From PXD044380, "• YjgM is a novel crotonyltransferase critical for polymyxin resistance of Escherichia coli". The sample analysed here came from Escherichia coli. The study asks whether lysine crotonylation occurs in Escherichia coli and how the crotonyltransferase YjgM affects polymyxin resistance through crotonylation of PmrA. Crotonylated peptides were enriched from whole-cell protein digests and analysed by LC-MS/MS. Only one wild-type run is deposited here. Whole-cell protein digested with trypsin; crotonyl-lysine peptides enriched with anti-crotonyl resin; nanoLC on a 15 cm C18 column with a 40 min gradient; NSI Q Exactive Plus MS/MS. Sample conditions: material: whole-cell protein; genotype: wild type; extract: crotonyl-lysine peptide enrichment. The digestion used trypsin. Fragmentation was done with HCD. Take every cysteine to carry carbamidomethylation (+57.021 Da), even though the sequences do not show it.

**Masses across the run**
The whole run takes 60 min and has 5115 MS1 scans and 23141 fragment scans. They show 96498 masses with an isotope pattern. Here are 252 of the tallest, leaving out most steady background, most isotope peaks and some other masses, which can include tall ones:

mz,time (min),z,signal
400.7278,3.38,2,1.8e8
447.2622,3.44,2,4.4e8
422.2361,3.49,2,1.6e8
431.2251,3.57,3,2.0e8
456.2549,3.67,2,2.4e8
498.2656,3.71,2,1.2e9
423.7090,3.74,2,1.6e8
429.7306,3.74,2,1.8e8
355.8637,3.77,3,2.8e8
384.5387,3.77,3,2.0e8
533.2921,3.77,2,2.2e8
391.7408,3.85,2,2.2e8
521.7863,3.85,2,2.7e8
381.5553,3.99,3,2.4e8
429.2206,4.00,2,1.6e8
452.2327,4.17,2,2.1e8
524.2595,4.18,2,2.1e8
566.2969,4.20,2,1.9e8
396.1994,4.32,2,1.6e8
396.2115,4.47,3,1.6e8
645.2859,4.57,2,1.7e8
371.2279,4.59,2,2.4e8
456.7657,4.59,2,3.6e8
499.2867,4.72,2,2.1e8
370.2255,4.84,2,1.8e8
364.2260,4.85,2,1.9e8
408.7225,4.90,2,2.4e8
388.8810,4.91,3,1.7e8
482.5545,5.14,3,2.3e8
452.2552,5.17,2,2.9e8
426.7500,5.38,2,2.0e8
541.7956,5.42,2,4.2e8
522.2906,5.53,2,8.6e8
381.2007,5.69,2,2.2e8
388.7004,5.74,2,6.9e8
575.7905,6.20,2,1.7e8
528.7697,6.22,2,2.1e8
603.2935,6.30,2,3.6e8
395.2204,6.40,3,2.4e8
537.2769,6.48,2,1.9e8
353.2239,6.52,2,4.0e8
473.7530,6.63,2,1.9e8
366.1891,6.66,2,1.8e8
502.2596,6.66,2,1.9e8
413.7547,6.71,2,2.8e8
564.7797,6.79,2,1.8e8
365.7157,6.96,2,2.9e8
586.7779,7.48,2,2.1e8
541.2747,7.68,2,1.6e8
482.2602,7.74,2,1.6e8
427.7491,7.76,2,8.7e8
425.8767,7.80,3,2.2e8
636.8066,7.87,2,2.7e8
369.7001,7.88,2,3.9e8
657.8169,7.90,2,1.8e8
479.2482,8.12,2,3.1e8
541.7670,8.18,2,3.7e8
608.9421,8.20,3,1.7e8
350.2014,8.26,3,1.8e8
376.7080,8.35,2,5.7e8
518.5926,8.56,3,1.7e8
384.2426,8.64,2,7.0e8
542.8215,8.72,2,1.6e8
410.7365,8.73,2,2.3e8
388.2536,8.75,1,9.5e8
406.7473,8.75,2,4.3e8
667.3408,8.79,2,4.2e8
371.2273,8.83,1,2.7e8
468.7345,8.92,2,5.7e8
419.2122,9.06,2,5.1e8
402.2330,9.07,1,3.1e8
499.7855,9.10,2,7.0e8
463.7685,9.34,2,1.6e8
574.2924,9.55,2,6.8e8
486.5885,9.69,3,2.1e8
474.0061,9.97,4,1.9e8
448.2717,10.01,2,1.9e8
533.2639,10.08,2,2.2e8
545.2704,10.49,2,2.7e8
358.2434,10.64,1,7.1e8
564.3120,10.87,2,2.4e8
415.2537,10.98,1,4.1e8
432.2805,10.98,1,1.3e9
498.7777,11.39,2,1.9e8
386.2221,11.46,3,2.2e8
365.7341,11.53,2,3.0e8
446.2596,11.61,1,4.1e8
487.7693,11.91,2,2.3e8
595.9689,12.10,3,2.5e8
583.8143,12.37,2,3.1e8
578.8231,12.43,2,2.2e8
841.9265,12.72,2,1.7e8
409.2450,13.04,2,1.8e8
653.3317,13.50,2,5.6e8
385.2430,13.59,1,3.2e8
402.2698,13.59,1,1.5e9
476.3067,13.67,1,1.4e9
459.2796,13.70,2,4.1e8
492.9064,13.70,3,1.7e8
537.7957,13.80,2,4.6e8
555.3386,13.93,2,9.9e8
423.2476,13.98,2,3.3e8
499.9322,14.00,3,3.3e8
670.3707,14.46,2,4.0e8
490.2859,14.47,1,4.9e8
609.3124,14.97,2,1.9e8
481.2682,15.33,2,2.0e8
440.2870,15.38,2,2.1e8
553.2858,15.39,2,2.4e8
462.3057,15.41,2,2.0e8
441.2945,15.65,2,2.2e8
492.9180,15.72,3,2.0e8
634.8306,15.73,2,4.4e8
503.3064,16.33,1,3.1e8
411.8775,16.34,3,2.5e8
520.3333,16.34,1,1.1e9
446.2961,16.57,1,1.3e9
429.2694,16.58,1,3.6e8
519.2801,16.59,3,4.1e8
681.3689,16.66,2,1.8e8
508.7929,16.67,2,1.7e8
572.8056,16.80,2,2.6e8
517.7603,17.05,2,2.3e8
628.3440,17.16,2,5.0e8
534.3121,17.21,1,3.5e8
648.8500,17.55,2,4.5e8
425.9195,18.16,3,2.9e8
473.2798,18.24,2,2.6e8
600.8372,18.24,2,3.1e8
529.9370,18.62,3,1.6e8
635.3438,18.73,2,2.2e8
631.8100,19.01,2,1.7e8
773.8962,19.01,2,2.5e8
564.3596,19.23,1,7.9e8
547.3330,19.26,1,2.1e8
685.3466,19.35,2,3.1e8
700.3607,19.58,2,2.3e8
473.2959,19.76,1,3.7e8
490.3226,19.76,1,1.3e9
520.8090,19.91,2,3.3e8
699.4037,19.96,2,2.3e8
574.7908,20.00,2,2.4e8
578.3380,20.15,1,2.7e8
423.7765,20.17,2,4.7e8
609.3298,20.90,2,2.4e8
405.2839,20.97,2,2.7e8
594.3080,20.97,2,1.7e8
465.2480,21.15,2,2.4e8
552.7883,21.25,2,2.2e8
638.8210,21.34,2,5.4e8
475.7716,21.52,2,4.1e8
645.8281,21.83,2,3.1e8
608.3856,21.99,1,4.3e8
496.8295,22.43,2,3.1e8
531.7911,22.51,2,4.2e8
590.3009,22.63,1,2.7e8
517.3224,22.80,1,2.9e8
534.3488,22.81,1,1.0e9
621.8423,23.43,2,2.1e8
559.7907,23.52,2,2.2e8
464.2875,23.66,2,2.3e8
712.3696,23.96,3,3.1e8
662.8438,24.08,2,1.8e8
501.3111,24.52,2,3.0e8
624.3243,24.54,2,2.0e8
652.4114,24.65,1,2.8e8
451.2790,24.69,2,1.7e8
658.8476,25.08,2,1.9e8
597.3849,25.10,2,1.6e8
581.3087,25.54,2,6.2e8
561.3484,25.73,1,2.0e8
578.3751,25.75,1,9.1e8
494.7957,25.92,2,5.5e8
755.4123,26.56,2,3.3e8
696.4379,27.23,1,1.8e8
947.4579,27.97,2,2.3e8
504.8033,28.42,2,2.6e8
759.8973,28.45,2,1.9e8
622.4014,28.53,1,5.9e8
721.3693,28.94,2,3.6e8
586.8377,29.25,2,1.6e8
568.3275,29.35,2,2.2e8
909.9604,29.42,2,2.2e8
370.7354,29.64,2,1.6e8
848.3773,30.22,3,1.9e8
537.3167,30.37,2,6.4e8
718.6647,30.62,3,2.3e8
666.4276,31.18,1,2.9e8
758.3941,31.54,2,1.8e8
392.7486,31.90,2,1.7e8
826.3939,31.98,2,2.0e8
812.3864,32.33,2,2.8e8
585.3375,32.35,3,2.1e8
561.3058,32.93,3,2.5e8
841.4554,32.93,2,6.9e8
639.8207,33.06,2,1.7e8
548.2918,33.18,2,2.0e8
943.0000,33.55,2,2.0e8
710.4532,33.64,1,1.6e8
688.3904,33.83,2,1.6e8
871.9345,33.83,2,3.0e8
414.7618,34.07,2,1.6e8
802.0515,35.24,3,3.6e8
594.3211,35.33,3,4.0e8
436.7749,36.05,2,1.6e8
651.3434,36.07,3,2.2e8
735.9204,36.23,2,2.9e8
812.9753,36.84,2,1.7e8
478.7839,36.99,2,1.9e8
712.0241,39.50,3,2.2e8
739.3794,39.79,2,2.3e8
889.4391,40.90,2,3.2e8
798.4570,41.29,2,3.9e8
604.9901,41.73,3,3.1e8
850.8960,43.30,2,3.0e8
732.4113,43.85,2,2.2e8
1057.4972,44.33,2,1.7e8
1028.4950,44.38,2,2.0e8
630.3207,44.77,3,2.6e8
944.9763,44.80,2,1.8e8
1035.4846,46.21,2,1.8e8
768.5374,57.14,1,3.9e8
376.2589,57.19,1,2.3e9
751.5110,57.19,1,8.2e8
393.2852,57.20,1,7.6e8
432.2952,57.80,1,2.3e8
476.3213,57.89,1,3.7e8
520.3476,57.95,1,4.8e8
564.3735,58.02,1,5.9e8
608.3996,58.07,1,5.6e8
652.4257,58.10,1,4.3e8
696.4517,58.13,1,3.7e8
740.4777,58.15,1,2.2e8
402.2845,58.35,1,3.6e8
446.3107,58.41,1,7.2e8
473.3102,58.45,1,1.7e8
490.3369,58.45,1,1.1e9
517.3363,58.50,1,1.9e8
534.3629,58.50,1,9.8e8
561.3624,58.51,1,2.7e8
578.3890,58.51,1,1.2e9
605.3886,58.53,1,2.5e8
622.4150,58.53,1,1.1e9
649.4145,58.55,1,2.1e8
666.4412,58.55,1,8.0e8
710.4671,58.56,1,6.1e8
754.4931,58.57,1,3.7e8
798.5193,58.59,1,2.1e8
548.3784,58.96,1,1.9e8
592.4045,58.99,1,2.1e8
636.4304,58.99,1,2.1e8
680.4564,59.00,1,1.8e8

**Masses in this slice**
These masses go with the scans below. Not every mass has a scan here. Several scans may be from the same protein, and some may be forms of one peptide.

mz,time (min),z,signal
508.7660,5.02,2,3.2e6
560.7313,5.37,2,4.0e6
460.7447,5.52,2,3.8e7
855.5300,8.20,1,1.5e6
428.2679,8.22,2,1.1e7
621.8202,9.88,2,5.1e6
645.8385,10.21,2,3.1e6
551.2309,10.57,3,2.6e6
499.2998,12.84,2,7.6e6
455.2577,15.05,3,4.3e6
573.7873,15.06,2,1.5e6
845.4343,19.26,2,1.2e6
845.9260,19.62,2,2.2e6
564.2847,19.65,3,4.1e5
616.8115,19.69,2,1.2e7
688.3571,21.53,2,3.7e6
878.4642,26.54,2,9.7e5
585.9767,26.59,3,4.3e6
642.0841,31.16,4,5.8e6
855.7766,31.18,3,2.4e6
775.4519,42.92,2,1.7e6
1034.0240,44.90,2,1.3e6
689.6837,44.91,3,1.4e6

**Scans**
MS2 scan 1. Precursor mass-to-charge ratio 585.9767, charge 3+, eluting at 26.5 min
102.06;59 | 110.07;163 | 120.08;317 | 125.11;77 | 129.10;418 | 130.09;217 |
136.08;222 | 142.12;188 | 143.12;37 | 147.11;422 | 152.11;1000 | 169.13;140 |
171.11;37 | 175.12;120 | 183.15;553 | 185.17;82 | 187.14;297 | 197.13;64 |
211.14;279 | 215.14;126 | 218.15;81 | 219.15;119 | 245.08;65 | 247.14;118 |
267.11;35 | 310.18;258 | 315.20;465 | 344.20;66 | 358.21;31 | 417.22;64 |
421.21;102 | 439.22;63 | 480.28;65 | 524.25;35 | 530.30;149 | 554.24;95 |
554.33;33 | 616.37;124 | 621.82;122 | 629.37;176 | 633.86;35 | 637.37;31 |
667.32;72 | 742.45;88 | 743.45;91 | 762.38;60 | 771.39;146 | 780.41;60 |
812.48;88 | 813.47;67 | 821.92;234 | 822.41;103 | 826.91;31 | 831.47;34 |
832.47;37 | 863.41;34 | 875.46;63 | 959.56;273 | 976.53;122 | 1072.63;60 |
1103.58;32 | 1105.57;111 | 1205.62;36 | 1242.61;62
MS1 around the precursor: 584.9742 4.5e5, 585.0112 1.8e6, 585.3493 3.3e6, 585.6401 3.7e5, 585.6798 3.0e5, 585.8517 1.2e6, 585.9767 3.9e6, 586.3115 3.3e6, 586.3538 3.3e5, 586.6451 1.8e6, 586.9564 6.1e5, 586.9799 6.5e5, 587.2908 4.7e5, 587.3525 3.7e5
First choice: LTGLEHEK[Crotonyl]LLDEYK
Conf.: 0.99
From: DNA gyrase subunit A (gyrA, P0AES4)
Peaks accounted for: {"102.06": "imm E", "110.07": "imm H", "129.10": "y1-H2O", "130.09": "y1-NH3", "136.08": "imm Y", "147.11": "y1", "187.14": "a2", "197.13": "b2-H2O", "215.14": "b2", "310.18": "y2", "421.21": "y3-H2O", "439.22": "y3", "554.24": "y4", "621.82": "y9(2+)", "667.32": "y5", "762.38": "b7-H2O", "771.39": "y12(2+)", "780.41": "y6", "821.92": "y13(2+)", "976.53": "b8", "1105.57": "y8"}

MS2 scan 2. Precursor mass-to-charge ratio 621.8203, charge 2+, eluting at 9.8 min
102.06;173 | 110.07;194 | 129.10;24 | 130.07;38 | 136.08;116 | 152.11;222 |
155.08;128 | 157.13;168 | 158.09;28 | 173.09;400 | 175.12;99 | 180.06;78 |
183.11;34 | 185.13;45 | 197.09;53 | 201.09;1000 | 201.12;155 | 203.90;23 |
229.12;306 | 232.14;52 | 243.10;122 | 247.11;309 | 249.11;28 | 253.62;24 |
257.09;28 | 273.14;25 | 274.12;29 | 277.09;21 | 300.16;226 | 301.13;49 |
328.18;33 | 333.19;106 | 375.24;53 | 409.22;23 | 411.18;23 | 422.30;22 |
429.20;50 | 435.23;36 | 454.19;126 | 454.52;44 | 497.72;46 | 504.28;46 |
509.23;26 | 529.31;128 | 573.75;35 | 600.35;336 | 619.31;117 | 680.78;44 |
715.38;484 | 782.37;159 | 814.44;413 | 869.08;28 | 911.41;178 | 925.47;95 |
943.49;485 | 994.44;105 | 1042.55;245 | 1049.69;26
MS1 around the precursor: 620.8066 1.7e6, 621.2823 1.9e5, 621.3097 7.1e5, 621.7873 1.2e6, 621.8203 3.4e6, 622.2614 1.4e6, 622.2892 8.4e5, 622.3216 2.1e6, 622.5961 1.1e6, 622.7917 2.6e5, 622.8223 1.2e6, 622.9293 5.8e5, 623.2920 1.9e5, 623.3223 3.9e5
First choice: AEVEVDAK[Crotonyl]TGR
Conf.: 0.99
From: DNA gyrase subunit A (gyrA, P0AES4)
Peaks accounted for: {"102.06": "imm E", "158.09": "y1-NH3", "173.09": "a2", "175.12": "y1", "201.09": "b2", "201.12": "internal-EV-CO", "229.12": "internal-EV", "232.14": "y2", "300.16": "b3", "328.18": "internal-VEV", "333.19": "y3", "411.18": "b4-H2O", "429.20": "b4", "529.31": "y4", "600.35": "y5", "715.38": "y6", "814.44": "y7", "925.47": "y8-H2O", "943.49": "y8", "1042.55": "y9"}

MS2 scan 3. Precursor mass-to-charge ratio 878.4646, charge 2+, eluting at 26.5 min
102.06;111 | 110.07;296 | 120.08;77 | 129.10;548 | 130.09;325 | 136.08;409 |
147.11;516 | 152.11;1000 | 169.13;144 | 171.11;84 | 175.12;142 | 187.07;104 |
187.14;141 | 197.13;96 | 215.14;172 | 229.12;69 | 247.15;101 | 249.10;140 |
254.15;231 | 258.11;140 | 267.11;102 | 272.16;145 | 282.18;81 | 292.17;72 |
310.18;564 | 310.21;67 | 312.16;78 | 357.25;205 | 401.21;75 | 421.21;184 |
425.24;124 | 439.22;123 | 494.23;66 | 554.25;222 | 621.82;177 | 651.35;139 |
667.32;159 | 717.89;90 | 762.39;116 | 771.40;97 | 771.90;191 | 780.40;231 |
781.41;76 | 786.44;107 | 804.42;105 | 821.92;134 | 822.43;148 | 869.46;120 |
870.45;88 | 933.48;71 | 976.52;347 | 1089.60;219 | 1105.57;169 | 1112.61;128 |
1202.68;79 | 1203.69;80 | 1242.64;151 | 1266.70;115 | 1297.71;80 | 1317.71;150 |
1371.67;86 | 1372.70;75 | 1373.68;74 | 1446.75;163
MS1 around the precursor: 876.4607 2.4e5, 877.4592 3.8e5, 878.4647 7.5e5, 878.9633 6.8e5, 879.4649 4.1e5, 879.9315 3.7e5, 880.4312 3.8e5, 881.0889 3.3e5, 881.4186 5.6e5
The same neutral mass as scan 1, in a different charge state and at about the same time. Shared peaks include scan 1's y2, y3, y4, y5, y8, y9(2+), y12(2+) and y13(2+).
First choice: LTGLEHEK[Crotonyl]LLDEYK
Conf.: 0.99
From: DNA gyrase subunit A (gyrA, P0AES4)
Peaks accounted for: {"102.06": "imm E", "110.07": "imm H", "129.10": "y1-H2O", "130.09": "y1-NH3", "136.08": "imm Y", "147.11": "y1", "171.11": "internal-GL", "187.14": "a2", "197.13": "b2-H2O", "215.14": "b2", "229.12": "internal-LD", "249.10": "internal-EH-H2O", "254.15": "b3-H2O", "267.11": "internal-EH", "272.16": "b3", "292.17": "y2-H2O", "310.18": "y2", "310.21": "internal-K[Crotonyl]L", "401.21": "internal-TGLE", "421.21": "y3-H2O", "439.22": "y3", "554.25": "y4", "621.82": "y9(2+)", "651.35": "b6", "667.32": "y5", "762.39": "b7-H2O", "771.40": "y12(2+)", "780.40": "b7", "821.92": "y13(2+)", "822.43": "y13(2+)+i", "869.46": "precursor-H2O(2+)", "976.52": "b8", "1089.60": "b9", "1105.57": "y8", "1202.68": "b10", "1203.69": "b10+i", "1242.64": "y9", "1317.71": "b11", "1371.67": "y10", "1446.75": "b12"}

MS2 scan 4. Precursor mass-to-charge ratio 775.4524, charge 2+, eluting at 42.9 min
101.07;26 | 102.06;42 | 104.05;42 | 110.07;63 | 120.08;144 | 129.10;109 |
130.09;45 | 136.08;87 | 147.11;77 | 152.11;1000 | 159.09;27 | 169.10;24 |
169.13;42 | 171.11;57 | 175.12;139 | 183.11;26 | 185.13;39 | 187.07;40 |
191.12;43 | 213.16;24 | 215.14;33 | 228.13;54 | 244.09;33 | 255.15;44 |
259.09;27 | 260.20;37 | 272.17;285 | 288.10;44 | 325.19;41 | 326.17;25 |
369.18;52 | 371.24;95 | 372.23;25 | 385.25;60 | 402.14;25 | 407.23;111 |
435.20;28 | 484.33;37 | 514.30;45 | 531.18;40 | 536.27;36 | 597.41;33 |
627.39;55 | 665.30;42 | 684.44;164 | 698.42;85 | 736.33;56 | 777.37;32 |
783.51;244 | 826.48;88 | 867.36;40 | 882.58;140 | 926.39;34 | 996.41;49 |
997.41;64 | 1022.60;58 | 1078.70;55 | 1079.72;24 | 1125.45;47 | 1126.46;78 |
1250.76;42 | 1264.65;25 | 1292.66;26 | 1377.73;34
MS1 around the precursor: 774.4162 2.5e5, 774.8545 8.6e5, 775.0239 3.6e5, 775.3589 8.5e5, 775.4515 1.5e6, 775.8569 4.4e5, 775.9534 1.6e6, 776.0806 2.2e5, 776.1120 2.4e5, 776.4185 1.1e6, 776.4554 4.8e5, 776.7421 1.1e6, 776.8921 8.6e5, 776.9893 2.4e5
First choice: LGEGDK[Crotonyl]VVSLIVPR
Conf.: 0.99
From: DNA gyrase subunit A (gyrA, P0AES4)
Peaks accounted for: {"102.06": "imm E", "171.11": "b2", "175.12": "y1", "244.09": "internal-GEG", "255.15": "y2-NH3", "272.17": "y2", "369.18": "internal-GDK[Crotonyl]", "371.24": "y3", "484.33": "y4", "597.41": "y5", "684.44": "y6", "783.51": "y7", "882.58": "y8", "1078.70": "y9", "1250.76": "y11"}

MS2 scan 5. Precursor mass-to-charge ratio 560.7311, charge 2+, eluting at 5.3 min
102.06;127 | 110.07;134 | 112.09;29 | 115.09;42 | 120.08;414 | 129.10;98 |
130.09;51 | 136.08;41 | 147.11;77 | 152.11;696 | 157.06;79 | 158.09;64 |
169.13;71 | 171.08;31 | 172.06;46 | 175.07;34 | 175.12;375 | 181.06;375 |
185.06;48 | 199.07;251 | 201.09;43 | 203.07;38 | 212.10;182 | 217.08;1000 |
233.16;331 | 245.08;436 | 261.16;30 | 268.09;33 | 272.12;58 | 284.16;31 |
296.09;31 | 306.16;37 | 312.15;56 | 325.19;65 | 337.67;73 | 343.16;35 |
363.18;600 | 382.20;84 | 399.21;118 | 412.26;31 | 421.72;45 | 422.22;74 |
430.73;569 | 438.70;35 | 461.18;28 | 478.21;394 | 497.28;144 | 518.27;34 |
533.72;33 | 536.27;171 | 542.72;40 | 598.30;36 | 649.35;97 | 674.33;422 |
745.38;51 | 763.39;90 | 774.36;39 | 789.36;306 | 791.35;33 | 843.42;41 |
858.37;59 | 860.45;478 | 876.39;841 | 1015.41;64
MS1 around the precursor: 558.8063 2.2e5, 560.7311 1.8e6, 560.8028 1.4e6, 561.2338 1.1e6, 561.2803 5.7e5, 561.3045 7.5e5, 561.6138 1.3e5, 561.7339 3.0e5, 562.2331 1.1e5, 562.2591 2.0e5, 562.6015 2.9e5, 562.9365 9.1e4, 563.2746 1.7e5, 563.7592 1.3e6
First choice: DESDK[Crotonyl]DGMR
Conf.: 0.99
From: DNA gyrase subunit A (gyrA, P0AES4)
Peaks accounted for: {"102.06": "imm E", "112.09": "imm R-NH3", "158.09": "y1-NH3", "175.07": "internal-SD-CO", "175.12": "y1", "185.06": "internal-SD-H2O", "203.07": "internal-SD", "217.08": "a2", "245.08": "b2", "306.16": "y2", "337.67": "y5(2+)", "363.18": "y3", "438.70": "y7(2+)", "461.18": "y4-NH3", "478.21": "y4", "674.33": "y5", "789.36": "y6", "858.37": "y7-H2O", "876.39": "y7"}

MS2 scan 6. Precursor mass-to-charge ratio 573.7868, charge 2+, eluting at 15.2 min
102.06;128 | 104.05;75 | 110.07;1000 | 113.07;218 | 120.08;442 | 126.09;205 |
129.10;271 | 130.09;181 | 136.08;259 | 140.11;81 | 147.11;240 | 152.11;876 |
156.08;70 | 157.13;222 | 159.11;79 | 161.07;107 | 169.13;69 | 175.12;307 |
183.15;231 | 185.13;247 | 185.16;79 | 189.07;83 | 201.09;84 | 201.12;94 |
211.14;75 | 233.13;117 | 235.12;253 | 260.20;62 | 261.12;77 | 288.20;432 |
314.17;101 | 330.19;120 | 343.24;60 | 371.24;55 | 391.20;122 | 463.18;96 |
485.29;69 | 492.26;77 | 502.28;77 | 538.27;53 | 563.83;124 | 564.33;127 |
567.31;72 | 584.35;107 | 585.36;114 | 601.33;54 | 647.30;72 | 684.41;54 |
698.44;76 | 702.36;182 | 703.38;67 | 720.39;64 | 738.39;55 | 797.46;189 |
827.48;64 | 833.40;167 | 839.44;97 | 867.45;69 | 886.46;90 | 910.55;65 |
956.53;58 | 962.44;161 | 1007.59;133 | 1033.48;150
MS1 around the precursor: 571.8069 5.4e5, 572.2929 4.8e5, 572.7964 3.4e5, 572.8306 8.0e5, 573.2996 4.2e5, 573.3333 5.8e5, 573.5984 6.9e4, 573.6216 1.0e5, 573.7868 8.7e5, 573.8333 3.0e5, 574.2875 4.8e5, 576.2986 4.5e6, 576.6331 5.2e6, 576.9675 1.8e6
First choice: IAEMEAMK[Crotonyl]R
Conf.: 0.99
From: Methyl-accepting chemotaxis protein III (trg, P05704)
Peaks accounted for: {"102.06": "imm E", "104.05": "imm M", "157.13": "a2", "175.12": "y1", "185.13": "b2", "314.17": "b3", "371.24": "y2", "502.28": "y3", "702.36": "y5", "833.40": "y6", "962.44": "y7", "1033.48": "y8"}

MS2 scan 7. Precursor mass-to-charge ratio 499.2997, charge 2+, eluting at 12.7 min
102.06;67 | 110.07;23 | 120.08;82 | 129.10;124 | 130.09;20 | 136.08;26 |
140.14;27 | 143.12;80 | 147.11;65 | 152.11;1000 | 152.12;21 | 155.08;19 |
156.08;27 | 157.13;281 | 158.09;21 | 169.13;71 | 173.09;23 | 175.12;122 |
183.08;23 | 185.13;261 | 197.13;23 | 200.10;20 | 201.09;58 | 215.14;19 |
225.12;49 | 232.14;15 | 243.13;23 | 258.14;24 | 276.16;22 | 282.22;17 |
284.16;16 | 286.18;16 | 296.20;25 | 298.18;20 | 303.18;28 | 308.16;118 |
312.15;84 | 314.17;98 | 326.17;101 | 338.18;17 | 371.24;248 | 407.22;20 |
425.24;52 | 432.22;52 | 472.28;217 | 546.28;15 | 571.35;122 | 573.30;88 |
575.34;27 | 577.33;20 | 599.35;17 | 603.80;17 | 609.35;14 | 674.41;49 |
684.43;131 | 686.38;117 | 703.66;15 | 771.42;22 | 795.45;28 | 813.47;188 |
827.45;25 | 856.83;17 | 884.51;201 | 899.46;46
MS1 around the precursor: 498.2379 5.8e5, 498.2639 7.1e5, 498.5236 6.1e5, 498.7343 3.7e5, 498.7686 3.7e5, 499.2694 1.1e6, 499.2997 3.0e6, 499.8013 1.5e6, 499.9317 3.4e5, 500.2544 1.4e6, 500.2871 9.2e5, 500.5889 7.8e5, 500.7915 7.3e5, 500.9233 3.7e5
First choice: IAELVK[Crotonyl]EK
Conf.: 0.99
From: DNA gyrase subunit A (gyrA, P0AES4)
Peaks accounted for: {"102.06": "imm E", "129.10": "y1-H2O", "130.09": "y1-NH3", "147.11": "y1", "157.13": "a2", "185.13": "b2", "258.14": "y2-H2O", "276.16": "y2", "286.18": "y4(2+)", "314.17": "b3", "425.24": "internal-VK[Crotonyl]E", "472.28": "y3", "571.35": "y4", "684.43": "y5", "795.45": "y6-H2O", "813.47": "y6", "884.51": "y7"}

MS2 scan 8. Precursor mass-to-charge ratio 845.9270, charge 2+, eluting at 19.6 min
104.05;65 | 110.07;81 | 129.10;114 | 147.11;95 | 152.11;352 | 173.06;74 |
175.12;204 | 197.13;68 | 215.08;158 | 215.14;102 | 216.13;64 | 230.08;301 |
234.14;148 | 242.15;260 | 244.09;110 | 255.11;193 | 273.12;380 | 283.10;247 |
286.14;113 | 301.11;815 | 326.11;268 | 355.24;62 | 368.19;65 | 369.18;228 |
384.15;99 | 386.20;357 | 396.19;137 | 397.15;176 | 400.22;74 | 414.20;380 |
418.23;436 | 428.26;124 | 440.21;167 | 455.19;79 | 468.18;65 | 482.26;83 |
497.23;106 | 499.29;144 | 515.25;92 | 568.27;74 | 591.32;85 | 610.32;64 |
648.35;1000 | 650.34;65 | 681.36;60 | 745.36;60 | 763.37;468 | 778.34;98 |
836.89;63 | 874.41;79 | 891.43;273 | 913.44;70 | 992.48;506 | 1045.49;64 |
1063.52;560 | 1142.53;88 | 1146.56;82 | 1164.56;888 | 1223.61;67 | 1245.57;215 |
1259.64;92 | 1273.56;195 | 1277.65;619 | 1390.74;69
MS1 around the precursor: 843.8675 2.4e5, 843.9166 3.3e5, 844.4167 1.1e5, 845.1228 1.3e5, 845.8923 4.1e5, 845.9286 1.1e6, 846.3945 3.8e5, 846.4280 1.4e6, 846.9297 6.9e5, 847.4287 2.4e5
First choice: GDGAILTATQN[Deamidated]GYGK[Crotonyl]R
Conf.: 0.90
From: DNA gyrase subunit A (gyrA, P0AES4)
Peaks accounted for: {"173.06": "b2", "175.12": "y1", "197.13": "internal-LT-H2O", "215.14": "internal-LT", "230.08": "b3", "242.15": "internal-GAI", "244.09": "internal-QN[Deamidated]", "273.12": "a4", "283.10": "b4-H2O", "301.11": "b4", "355.24": "internal-GAIL", "386.20": "a5", "396.19": "b5-H2O", "414.20": "b5", "428.26": "y3", "591.32": "y4", "610.32": "b7-H2O", "648.35": "y5", "681.36": "b8-H2O", "763.37": "y6", "874.41": "y7-NH3", "891.43": "y7", "992.48": "y8", "1063.52": "y9", "1146.56": "y10-H2O", "1164.56": "y10", "1245.57": "b13-H2O", "1259.64": "y11-H2O", "1277.65": "y11", "1390.74": "y12"}

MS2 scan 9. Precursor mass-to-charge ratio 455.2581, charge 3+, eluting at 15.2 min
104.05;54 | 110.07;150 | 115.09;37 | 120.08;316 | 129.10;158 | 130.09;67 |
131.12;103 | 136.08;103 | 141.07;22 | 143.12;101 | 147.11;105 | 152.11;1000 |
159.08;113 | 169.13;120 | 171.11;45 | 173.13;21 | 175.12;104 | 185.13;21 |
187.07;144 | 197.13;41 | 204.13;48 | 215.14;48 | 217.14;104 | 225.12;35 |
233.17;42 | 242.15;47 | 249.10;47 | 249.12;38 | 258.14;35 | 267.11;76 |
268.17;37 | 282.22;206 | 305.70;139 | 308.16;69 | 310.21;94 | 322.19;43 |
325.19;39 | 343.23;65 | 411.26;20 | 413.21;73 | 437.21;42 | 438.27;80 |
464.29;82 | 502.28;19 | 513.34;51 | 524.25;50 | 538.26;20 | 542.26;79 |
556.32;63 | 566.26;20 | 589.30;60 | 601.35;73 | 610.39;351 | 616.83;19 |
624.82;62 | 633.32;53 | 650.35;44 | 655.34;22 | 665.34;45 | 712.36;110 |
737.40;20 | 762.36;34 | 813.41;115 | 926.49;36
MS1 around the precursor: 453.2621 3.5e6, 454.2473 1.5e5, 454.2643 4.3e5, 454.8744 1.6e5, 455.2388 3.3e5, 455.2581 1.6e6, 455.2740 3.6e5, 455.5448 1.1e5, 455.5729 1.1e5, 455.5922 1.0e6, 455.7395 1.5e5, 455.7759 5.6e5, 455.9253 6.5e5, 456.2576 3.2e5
First choice: LQK[Crotonyl]LTGLEHEK
Conf.: 0.99
From: DNA gyrase subunit A (gyrA, P0AES4)
Peaks accounted for: {"110.07": "imm H", "129.10": "y1-H2O", "130.09": "y1-NH3", "147.11": "y1", "225.12": "b2-NH3", "242.15": "b2", "258.14": "y2-H2O", "413.21": "y3", "438.27": "b3", "524.25": "y4-H2O", "542.26": "y4", "616.83": "y10-H2O(2+)", "655.34": "y5", "712.36": "y6", "813.41": "y7", "926.49": "y8"}

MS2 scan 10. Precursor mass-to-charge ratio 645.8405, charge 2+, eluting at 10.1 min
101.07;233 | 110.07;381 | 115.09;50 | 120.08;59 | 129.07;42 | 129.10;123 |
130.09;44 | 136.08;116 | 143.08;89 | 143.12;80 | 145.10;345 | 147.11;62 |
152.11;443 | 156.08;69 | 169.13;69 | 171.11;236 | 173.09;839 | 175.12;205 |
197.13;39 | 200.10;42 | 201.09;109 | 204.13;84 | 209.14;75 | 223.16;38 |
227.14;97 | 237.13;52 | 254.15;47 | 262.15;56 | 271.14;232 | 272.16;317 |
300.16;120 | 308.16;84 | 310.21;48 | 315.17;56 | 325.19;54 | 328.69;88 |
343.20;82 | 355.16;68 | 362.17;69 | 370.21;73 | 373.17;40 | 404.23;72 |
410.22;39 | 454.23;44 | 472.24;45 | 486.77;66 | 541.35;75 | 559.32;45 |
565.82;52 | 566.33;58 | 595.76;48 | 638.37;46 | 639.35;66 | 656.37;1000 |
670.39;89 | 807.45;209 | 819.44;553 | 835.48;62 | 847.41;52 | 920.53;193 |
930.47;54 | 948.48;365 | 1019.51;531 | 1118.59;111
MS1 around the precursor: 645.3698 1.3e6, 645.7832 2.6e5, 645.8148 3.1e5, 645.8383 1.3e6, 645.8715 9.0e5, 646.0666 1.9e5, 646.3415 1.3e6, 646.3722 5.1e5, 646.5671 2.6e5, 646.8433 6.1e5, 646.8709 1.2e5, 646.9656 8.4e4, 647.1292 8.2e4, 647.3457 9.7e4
First choice: TAVAEYPTK[Crotonyl]SR
Conf.: 0.99
From: DNA gyrase subunit A (gyrA, P0AES4)
Peaks accounted for: {"136.08": "imm Y", "143.12": "internal-AV-CO", "145.10": "a2", "171.11": "internal-AV", "173.09": "b2", "175.12": "y1", "201.09": "internal-AE", "254.15": "b3-H2O", "262.15": "y2", "272.16": "b3", "300.16": "internal-VAE", "325.19": "b4-H2O", "328.69": "y5(2+)", "343.20": "b4", "362.17": "internal-YPT", "410.22": "y6(2+)", "454.23": "b5-H2O", "472.24": "b5", "559.32": "y4", "638.37": "y5-H2O", "639.35": "y5-NH3", "656.37": "y5", "819.44": "y6", "930.47": "y7-H2O", "948.48": "y7", "1019.51": "y8", "1118.59": "y9"}

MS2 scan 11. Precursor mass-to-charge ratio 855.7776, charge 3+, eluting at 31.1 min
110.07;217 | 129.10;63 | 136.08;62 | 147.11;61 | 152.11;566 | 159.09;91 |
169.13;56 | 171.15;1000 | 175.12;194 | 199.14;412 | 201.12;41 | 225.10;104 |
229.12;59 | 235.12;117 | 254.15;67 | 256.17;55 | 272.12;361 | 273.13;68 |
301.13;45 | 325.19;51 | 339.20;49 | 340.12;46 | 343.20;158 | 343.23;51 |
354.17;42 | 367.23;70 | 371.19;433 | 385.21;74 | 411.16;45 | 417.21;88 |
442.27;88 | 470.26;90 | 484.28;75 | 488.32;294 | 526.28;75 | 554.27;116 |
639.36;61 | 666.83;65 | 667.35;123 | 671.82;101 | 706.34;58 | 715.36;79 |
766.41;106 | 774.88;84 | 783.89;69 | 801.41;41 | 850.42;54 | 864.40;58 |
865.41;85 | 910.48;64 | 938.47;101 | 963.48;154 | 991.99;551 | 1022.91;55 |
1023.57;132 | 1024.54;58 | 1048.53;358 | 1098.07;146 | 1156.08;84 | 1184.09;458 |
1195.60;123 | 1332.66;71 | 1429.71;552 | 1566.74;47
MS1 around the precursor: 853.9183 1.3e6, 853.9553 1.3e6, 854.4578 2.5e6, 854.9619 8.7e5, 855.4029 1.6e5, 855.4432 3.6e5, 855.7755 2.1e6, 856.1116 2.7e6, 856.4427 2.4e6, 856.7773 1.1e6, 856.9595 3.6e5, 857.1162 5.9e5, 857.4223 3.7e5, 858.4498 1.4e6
First choice: VVGDVIGK[Crotonyl]YHPHGDSAVYDTIVR
Conf.: 0.99
From: DNA gyrase subunit A (gyrA, P0AES4)
Peaks accounted for: {"110.07": "imm H", "136.08": "imm Y", "171.15": "a2", "175.12": "y1", "199.14": "b2", "235.12": "internal-HP", "254.15": "internal-GK[Crotonyl]", "256.17": "b3", "272.12": "internal-VGD", "343.20": "a4", "367.23": "internal-IGK[Crotonyl]", "371.19": "b4", "385.21": "internal-GDVI", "417.21": "internal-GK[Crotonyl]Y", "442.27": "a5", "470.26": "b5", "488.32": "y4", "554.27": "internal-GK[Crotonyl]YH", "666.83": "y12(2+)", "715.36": "y13(2+)", "766.41": "y6", "774.88": "y14-H2O(2+)", "783.89": "y14(2+)", "865.41": "y15(2+)", "963.48": "y16(2+)", "991.99": "y17(2+)", "1048.53": "y18(2+)", "1098.07": "y19(2+)", "1184.09": "y21(2+)", "1195.60": "y11", "1332.66": "y12", "1429.71": "y13"}

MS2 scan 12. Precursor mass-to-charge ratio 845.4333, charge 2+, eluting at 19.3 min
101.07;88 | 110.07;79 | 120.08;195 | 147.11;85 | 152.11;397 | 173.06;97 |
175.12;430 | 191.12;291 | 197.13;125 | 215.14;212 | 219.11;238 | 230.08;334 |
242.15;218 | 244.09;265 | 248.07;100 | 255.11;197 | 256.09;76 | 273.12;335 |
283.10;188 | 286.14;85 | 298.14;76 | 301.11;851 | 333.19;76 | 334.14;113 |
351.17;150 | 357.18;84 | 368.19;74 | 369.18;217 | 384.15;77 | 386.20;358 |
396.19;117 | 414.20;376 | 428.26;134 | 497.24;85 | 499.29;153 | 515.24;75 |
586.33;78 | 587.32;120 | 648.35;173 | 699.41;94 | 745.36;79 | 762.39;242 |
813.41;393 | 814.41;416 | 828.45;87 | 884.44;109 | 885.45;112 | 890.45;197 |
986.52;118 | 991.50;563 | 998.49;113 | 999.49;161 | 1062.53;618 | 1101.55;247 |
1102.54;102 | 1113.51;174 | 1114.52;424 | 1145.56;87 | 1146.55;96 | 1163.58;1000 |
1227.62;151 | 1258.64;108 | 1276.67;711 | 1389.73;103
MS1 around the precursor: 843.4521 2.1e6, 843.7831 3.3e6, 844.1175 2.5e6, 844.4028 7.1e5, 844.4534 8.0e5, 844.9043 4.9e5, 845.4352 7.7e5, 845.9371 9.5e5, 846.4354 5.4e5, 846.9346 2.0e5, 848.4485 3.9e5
Compared with scan 8, this peptide measures about 0.99 Da lighter. Shared peaks include that scan's b2, b3, b4, b5, y1, y3 and y5. Shifted by that mass: that scan's y6 to 762.39, y7 to 890.45, y8 to 991.50, y9 to 1062.53, y10 to 1163.58.
First choice: GDGAILTATQNGYGK[Crotonyl]R
Conf.: 0.99
From: DNA gyrase subunit A (gyrA, P0AES4)
Peaks accounted for: {"101.07": "imm Q", "173.06": "b2", "175.12": "y1", "197.13": "internal-LT-H2O", "215.14": "internal-LT", "230.08": "b3", "242.15": "internal-GAI", "244.09": "internal-DGA", "273.12": "a4", "283.10": "b4-H2O", "301.11": "b4", "357.18": "internal-DGAI", "386.20": "a5", "396.19": "b5-H2O", "414.20": "b5", "428.26": "y3", "648.35": "y5", "745.36": "y6-NH3", "762.39": "y6", "890.45": "y7", "991.50": "y8", "1062.53": "y9", "1146.55": "y10-NH3", "1163.58": "y10", "1276.67": "y11"}

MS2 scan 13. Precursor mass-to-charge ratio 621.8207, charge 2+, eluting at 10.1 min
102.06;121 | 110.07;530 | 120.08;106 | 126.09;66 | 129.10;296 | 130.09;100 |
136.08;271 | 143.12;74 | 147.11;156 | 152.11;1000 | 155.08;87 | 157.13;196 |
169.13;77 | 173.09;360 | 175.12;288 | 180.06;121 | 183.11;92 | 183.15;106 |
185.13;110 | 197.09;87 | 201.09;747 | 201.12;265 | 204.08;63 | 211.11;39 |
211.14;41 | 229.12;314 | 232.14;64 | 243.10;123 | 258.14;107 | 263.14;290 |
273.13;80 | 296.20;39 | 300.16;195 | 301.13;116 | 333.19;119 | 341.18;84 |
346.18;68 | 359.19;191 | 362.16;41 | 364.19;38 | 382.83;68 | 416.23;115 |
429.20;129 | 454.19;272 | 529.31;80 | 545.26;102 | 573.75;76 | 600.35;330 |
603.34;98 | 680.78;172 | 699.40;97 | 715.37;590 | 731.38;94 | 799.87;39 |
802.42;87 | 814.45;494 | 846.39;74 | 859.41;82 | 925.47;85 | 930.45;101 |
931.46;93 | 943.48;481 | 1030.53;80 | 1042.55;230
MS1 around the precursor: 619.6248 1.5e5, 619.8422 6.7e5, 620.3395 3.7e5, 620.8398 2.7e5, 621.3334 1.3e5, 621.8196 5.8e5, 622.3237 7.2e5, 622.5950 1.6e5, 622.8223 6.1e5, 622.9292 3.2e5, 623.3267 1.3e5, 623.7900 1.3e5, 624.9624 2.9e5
Same precursor as scan 2 and at about the same time. Recurring here: scan 2's y2, y3, y4, y5, y6, y7, y8 and y9.
First choice: AEVEVDAK[Crotonyl]TGR
Conf.: 0.99
From: DNA gyrase subunit A (gyrA, P0AES4)
Peaks accounted for: {"102.06": "imm E", "173.09": "a2", "175.12": "y1", "201.09": "b2", "232.14": "y2", "300.16": "b3", "333.19": "y3", "429.20": "b4", "529.31": "y4", "600.35": "y5", "715.37": "y6", "814.45": "y7", "925.47": "y8-H2O", "943.48": "y8", "1042.55": "y9"}

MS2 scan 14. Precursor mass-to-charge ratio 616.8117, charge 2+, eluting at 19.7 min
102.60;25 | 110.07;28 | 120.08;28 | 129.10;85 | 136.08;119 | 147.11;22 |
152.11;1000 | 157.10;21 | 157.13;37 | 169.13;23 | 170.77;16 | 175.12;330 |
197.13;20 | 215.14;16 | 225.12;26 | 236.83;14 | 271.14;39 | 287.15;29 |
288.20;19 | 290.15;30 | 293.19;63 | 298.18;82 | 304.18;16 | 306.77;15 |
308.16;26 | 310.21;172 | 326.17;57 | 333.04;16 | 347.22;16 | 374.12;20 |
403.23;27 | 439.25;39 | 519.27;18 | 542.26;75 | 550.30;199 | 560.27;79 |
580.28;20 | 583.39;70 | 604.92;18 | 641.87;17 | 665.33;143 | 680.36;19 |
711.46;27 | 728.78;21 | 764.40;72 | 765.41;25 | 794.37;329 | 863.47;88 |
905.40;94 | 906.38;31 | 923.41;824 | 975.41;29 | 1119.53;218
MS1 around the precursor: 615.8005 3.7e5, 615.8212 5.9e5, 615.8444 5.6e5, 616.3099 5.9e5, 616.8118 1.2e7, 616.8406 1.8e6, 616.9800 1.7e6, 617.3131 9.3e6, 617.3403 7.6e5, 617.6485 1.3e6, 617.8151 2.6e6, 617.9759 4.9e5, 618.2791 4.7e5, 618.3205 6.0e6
First choice: IK[Crotonyl]EEDFIDR
Conf.: 0.99
From: DNA gyrase subunit A (gyrA, P0AES4)
Peaks accounted for: {"120.08": "imm F", "175.12": "y1", "290.15": "y2", "293.19": "b2-NH3", "298.18": "internal-K[Crotonyl]E-CO", "308.16": "internal-K[Crotonyl]E-H2O", "310.21": "b2", "326.17": "internal-K[Crotonyl]E", "374.12": "internal-EED", "403.23": "y3", "439.25": "b3", "550.30": "y4", "560.27": "y8(2+)", "665.33": "y5", "794.37": "y6", "905.40": "y7-H2O", "906.38": "y7-NH3", "923.41": "y7", "1119.53": "y8"}

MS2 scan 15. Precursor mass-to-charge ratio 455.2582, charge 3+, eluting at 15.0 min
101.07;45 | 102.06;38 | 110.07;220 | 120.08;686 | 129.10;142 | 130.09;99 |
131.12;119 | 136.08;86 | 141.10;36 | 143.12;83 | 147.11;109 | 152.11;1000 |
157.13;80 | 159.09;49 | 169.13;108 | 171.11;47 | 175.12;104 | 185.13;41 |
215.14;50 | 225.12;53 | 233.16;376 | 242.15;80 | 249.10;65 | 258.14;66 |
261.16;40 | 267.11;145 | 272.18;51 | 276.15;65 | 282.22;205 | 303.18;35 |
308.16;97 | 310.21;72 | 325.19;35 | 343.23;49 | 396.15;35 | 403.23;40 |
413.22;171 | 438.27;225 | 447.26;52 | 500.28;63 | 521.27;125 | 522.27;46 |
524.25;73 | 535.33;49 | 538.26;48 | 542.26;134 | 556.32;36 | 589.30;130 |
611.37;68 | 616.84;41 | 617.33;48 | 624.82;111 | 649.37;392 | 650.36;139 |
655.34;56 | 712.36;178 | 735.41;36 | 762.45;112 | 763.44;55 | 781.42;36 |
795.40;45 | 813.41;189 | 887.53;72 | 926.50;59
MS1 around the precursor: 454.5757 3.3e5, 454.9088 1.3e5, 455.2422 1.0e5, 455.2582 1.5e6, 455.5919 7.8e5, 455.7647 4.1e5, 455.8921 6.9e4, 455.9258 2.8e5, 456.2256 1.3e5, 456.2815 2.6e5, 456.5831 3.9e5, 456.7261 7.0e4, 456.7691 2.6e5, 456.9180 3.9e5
Same precursor as scan 9 and at about the same time. Shared peaks include that scan's b3, y1, y3, y4, y5, y6, y7 and y8.
First choice: LQK[Crotonyl]LTGLEHEK
Conf.: 0.99
From: DNA gyrase subunit A (gyrA, P0AES4)
Peaks accounted for: {"101.07": "imm Q", "102.06": "imm E", "110.07": "imm H", "129.10": "y1-H2O", "130.09": "y1-NH3", "147.11": "y1", "225.12": "b2-NH3", "242.15": "b2", "258.14": "y2-H2O", "276.15": "y2", "396.15": "internal-EHE", "413.22": "y3", "438.27": "b3", "524.25": "y4-H2O", "542.26": "y4", "616.84": "y10-H2O(2+)", "617.33": "y10-NH3(2+)", "655.34": "y5", "712.36": "y6", "795.40": "y7-H2O", "813.41": "y7", "926.50": "y8"}

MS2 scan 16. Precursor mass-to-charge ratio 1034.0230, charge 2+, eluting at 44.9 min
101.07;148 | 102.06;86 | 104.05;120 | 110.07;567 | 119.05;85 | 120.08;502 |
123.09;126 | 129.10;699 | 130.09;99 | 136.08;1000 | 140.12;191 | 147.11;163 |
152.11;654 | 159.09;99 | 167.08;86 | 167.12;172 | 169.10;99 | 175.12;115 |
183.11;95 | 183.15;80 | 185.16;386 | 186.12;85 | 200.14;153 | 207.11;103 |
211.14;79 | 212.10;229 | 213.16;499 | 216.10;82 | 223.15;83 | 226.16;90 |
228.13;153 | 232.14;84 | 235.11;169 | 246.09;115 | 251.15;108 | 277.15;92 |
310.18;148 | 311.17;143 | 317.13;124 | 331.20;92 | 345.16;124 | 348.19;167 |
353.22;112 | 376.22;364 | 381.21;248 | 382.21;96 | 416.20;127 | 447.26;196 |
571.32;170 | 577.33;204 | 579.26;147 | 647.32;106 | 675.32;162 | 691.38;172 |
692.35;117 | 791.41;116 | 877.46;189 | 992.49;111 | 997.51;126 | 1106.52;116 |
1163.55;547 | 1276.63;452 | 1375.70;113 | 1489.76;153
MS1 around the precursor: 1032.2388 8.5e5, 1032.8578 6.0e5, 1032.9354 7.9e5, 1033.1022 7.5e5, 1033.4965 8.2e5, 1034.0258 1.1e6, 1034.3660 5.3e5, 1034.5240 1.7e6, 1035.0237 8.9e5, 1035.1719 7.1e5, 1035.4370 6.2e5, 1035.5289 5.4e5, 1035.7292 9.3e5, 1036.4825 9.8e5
First choice: VLYAMNVLGNDWNK[Crotonyl]AYK
Conf.: 0.99
From: DNA gyrase subunit A (gyrA, P0AES4)
Peaks accounted for: {"104.05": "imm M", "129.10": "y1-H2O", "130.09": "y1-NH3", "136.08": "imm Y", "147.11": "y1", "159.09": "imm W", "185.16": "a2", "207.11": "internal-YA-CO", "213.16": "b2", "235.11": "internal-YA", "246.09": "internal-MN", "277.15": "internal-LY", "310.18": "y2", "311.17": "internal-NK[Crotonyl]", "317.13": "internal-AMN", "345.16": "internal-MNV", "348.19": "internal-LYA", "376.22": "b3", "381.21": "y3", "382.21": "internal-NK[Crotonyl]A", "416.20": "internal-AMNV", "447.26": "b4", "577.33": "y4", "675.32": "b6-NH3", "691.38": "y5", "692.35": "b6", "791.41": "b7", "877.46": "y6", "992.49": "y7", "1106.52": "y8", "1163.55": "y9", "1276.63": "y10", "1375.70": "y11", "1489.76": "y12"}

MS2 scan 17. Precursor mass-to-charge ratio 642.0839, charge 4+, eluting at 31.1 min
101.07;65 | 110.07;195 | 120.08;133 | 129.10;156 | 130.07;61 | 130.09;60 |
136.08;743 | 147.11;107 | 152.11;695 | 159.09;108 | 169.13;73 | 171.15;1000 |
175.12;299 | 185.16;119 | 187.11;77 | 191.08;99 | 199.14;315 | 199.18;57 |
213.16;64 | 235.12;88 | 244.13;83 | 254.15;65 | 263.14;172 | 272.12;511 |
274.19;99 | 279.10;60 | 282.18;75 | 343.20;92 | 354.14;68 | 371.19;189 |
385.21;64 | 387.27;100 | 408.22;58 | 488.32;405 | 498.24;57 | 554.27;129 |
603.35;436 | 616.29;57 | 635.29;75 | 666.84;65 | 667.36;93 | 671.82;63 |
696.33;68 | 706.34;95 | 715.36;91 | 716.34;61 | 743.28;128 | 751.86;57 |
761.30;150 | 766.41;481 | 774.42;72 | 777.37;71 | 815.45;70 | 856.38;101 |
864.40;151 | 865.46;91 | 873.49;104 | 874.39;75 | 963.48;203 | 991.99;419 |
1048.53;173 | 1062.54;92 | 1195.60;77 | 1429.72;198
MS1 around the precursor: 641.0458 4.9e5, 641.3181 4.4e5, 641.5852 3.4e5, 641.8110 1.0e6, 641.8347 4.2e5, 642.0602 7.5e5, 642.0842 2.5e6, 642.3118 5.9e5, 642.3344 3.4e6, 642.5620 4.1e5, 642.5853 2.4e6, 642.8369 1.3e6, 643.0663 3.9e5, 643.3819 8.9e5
The same neutral mass as scan 11, in a different charge state and at about the same time. Shared peaks include that scan's y6, y11, y12(2+), y13, y13(2+), y16(2+), y17(2+) and y18(2+).
First choice: VVGDVIGK[Crotonyl]YHPHGDSAVYDTIVR
Conf.: 0.99
From: DNA gyrase subunit A (gyrA, P0AES4)
Peaks accounted for: {"110.07": "imm H", "136.08": "imm Y", "171.15": "a2", "175.12": "y1", "185.16": "internal-VI-CO", "199.14": "b2", "213.16": "internal-VI", "235.12": "internal-HP", "254.15": "internal-GK[Crotonyl]", "263.14": "internal-VY", "272.12": "internal-VGD", "274.19": "y2", "279.10": "internal-YD", "343.20": "a4", "371.19": "b4", "385.21": "internal-GDVI", "387.27": "y3", "488.32": "y4", "554.27": "internal-GK[Crotonyl]YH", "603.35": "y5", "666.84": "y12(2+)", "715.36": "y13(2+)", "766.41": "y6", "963.48": "y16(2+)", "991.99": "y17(2+)", "1048.53": "y18(2+)", "1195.60": "y11", "1429.72": "y13"}

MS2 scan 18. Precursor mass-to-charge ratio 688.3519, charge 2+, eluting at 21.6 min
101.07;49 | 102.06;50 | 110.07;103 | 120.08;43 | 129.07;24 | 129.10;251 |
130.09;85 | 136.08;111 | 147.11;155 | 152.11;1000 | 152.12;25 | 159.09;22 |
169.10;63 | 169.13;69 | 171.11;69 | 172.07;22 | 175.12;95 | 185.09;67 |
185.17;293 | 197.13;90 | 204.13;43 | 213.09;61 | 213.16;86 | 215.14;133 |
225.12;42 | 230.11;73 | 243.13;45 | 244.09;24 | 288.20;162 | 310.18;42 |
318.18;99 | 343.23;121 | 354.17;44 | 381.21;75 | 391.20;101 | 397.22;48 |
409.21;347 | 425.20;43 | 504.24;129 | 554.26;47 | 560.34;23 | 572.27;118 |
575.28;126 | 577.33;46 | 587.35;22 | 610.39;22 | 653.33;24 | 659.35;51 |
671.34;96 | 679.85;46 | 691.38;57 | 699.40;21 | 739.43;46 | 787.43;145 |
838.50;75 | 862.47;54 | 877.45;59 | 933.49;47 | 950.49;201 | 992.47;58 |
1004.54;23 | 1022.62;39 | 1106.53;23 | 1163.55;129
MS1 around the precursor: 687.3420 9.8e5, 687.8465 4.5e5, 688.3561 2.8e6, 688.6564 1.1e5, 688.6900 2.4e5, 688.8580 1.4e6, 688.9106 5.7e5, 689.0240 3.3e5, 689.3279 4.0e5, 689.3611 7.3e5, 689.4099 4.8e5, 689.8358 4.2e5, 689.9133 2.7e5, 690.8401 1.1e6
Relative to scan 16, the neutral mass is about 691.34 Da lighter. Recurring here: scan 16's y2, y3, y4, y5, y6, y7, y8 and y9.
First choice: VLGNDWNK[Crotonyl]AYK
Conf.: 0.90
From: DNA gyrase subunit A (gyrA, P0AES4)
Peaks accounted for: {"129.10": "y1-H2O", "130.09": "y1-NH3", "136.08": "imm Y", "147.11": "y1", "159.09": "imm W", "185.17": "a2", "213.16": "b2", "310.18": "y2", "381.21": "y3", "577.33": "y4", "679.85": "precursor-NH3(2+)", "691.38": "y5", "877.45": "y6", "992.47": "y7", "1106.53": "y8", "1163.55": "y9"}

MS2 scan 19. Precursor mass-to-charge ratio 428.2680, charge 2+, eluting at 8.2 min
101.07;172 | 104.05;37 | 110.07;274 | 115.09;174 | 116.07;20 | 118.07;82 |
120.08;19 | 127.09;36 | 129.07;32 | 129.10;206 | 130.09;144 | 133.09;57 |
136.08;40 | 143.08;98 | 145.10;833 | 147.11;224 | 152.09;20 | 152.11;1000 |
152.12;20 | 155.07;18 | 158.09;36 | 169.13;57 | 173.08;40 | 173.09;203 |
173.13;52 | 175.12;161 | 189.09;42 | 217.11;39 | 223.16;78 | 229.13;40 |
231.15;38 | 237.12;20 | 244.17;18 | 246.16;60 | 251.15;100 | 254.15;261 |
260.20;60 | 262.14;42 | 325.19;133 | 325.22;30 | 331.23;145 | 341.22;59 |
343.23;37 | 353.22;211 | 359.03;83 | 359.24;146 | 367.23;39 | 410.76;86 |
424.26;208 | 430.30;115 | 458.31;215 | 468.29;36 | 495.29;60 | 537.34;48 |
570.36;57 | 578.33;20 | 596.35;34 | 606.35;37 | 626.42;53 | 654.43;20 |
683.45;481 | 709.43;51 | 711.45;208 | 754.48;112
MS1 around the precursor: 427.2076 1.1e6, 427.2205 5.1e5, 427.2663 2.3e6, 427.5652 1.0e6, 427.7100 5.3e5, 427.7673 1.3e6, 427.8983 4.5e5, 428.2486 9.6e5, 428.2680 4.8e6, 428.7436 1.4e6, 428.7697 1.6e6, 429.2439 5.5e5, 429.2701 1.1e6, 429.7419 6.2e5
First choice: TAGK[Crotonyl]VAIK
Conf.: 0.99
From: DNA gyrase subunit A (gyrA, P0AES4)
Peaks accounted for: {"129.10": "y1-H2O", "130.09": "y1-NH3", "145.10": "a2", "147.11": "y1", "173.09": "b2", "254.15": "b5-H2O(2+)", "260.20": "y2", "325.19": "internal-AGK[Crotonyl]", "331.23": "y3", "353.22": "internal-GK[Crotonyl]V", "367.23": "internal-K[Crotonyl]VA", "424.26": "internal-AGK[Crotonyl]V", "430.30": "y4", "578.33": "b6-H2O", "596.35": "b6", "626.42": "y5", "683.45": "y6", "709.43": "b7", "754.48": "y7"}

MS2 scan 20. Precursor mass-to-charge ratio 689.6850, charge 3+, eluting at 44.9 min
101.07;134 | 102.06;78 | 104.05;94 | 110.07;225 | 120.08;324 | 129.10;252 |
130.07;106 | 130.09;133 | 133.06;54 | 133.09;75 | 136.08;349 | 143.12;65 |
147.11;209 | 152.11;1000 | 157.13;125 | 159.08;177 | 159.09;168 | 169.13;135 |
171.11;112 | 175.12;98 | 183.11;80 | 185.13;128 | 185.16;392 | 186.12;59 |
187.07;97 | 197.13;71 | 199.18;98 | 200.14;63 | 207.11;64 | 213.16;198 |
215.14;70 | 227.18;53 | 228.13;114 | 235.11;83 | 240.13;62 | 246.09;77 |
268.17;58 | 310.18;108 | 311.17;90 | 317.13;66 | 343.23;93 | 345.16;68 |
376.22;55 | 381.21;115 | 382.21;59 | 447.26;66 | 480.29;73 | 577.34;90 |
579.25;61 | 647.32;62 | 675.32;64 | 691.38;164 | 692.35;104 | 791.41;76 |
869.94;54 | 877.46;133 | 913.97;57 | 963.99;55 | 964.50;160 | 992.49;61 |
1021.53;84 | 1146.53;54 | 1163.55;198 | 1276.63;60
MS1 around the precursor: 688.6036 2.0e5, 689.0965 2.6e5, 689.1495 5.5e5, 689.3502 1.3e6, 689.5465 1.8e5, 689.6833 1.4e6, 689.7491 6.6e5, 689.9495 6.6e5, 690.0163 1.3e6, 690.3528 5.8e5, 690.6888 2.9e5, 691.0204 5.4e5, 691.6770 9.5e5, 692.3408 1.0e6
Same neutral mass as scan 16, at another charge and at about the same time. Recurring here: scan 16's y2, y3, y4, y5, y6, y7, y9 and y10.
First choice: VLYAMNVLGNDWNK[Crotonyl]AYK
Conf.: 0.99
From: DNA gyrase subunit A (gyrA, P0AES4)
Peaks accounted for: {"104.05": "imm M", "129.10": "y1-H2O", "130.09": "y1-NH3", "136.08": "imm Y", "147.11": "y1", "159.09": "imm W", "185.16": "a2", "213.16": "b2", "310.18": "y2", "317.13": "internal-AMN", "345.16": "internal-MNV", "376.22": "b3", "381.21": "y3", "382.21": "internal-NK[Crotonyl]A", "447.26": "b4", "577.34": "y4", "675.32": "b6-NH3", "691.38": "y5", "692.35": "b6", "791.41": "b7", "877.46": "y6", "992.49": "y7", "1146.53": "y9-NH3", "1163.55": "y9", "1276.63": "y10"}

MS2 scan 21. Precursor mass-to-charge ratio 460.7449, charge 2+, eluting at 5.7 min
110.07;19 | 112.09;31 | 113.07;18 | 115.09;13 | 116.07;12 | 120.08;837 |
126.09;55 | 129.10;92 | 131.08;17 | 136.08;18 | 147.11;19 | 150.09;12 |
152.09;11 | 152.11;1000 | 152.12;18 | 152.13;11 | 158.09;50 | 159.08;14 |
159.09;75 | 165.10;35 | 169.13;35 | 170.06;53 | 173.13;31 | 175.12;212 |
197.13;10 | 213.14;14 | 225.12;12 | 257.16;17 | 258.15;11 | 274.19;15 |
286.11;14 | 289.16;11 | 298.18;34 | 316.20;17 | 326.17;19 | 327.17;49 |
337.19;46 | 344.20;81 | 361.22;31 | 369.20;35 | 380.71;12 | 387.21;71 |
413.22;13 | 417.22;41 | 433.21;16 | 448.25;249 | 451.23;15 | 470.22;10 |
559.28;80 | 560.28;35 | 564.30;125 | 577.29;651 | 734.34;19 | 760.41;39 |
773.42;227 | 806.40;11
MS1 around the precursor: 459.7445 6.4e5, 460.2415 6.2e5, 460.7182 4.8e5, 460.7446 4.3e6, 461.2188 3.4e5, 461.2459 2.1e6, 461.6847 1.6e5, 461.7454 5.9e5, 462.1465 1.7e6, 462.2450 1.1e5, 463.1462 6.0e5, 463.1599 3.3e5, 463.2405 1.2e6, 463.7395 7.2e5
First choice: FK[Crotonyl]ESSVR
Conf.: 0.99
From: DNA gyrase subunit A (gyrA, P0AES4)
Peaks accounted for: {"112.09": "imm R-NH3", "120.08": "imm F", "158.09": "y1-NH3", "175.12": "y1", "257.16": "y2-NH3", "274.19": "y2", "298.18": "internal-K[Crotonyl]E-CO", "316.20": "a2", "326.17": "internal-K[Crotonyl]E", "327.17": "b2-NH3", "344.20": "b2", "361.22": "y3", "387.21": "y6(2+)", "448.25": "y4", "559.28": "y5-H2O", "560.28": "b4", "577.29": "y5", "773.42": "y6"}

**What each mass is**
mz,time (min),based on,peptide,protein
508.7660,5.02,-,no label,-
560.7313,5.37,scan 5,DESDK[Crotonyl]DGMR,gyrA
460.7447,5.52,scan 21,FK[Crotonyl]ESSVR,gyrA
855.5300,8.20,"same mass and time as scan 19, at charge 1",TAGK[Crotonyl]VAIK,gyrA
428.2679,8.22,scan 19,TAGK[Crotonyl]VAIK,gyrA
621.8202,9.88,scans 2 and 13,AEVEVDAK[Crotonyl]TGR,gyrA
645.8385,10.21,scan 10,TAVAEYPTK[Crotonyl]SR,gyrA
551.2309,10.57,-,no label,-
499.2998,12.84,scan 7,IAELVK[Crotonyl]EK,gyrA
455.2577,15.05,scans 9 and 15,LQK[Crotonyl]LTGLEHEK,gyrA
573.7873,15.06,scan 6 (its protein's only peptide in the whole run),IAEMEAMK[Crotonyl]R,trg (rests on one peptide)
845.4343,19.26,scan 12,GDGAILTATQNGYGK[Crotonyl]R,gyrA
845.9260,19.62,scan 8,GDGAILTATQN[Deamidated]GYGK[Crotonyl]R,gyrA
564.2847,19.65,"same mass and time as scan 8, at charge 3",GDGAILTATQN[Deamidated]GYGK[Crotonyl]R,gyrA
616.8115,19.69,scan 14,IK[Crotonyl]EEDFIDR,gyrA
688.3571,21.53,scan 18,VLGNDWNK[Crotonyl]AYK,gyrA
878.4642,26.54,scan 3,LTGLEHEK[Crotonyl]LLDEYK,gyrA
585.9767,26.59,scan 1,LTGLEHEK[Crotonyl]LLDEYK,gyrA
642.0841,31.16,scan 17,VVGDVIGK[Crotonyl]YHPHGDSAVYDTIVR,gyrA
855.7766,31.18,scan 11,VVGDVIGK[Crotonyl]YHPHGDSAVYDTIVR,gyrA
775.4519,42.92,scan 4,LGEGDK[Crotonyl]VVSLIVPR,gyrA
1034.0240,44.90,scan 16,VLYAMNVLGNDWNK[Crotonyl]AYK,gyrA
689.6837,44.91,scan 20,VLYAMNVLGNDWNK[Crotonyl]AYK,gyrA

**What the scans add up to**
- Scans 1, 2, 3, 4, 5, 7, 8, 9, 10, 11, 12, 13, 14, 15, 16, 17, 18, 19, 20 and 21: 14 peptides of DNA gyrase subunit A (gyrA, P0AES4). These scans cover residues 48-64, 69-91, 246-256, 277-284, 294-302, 463-479, 572-580, 668-675, 706-712 and 726-766 of its 875 residues.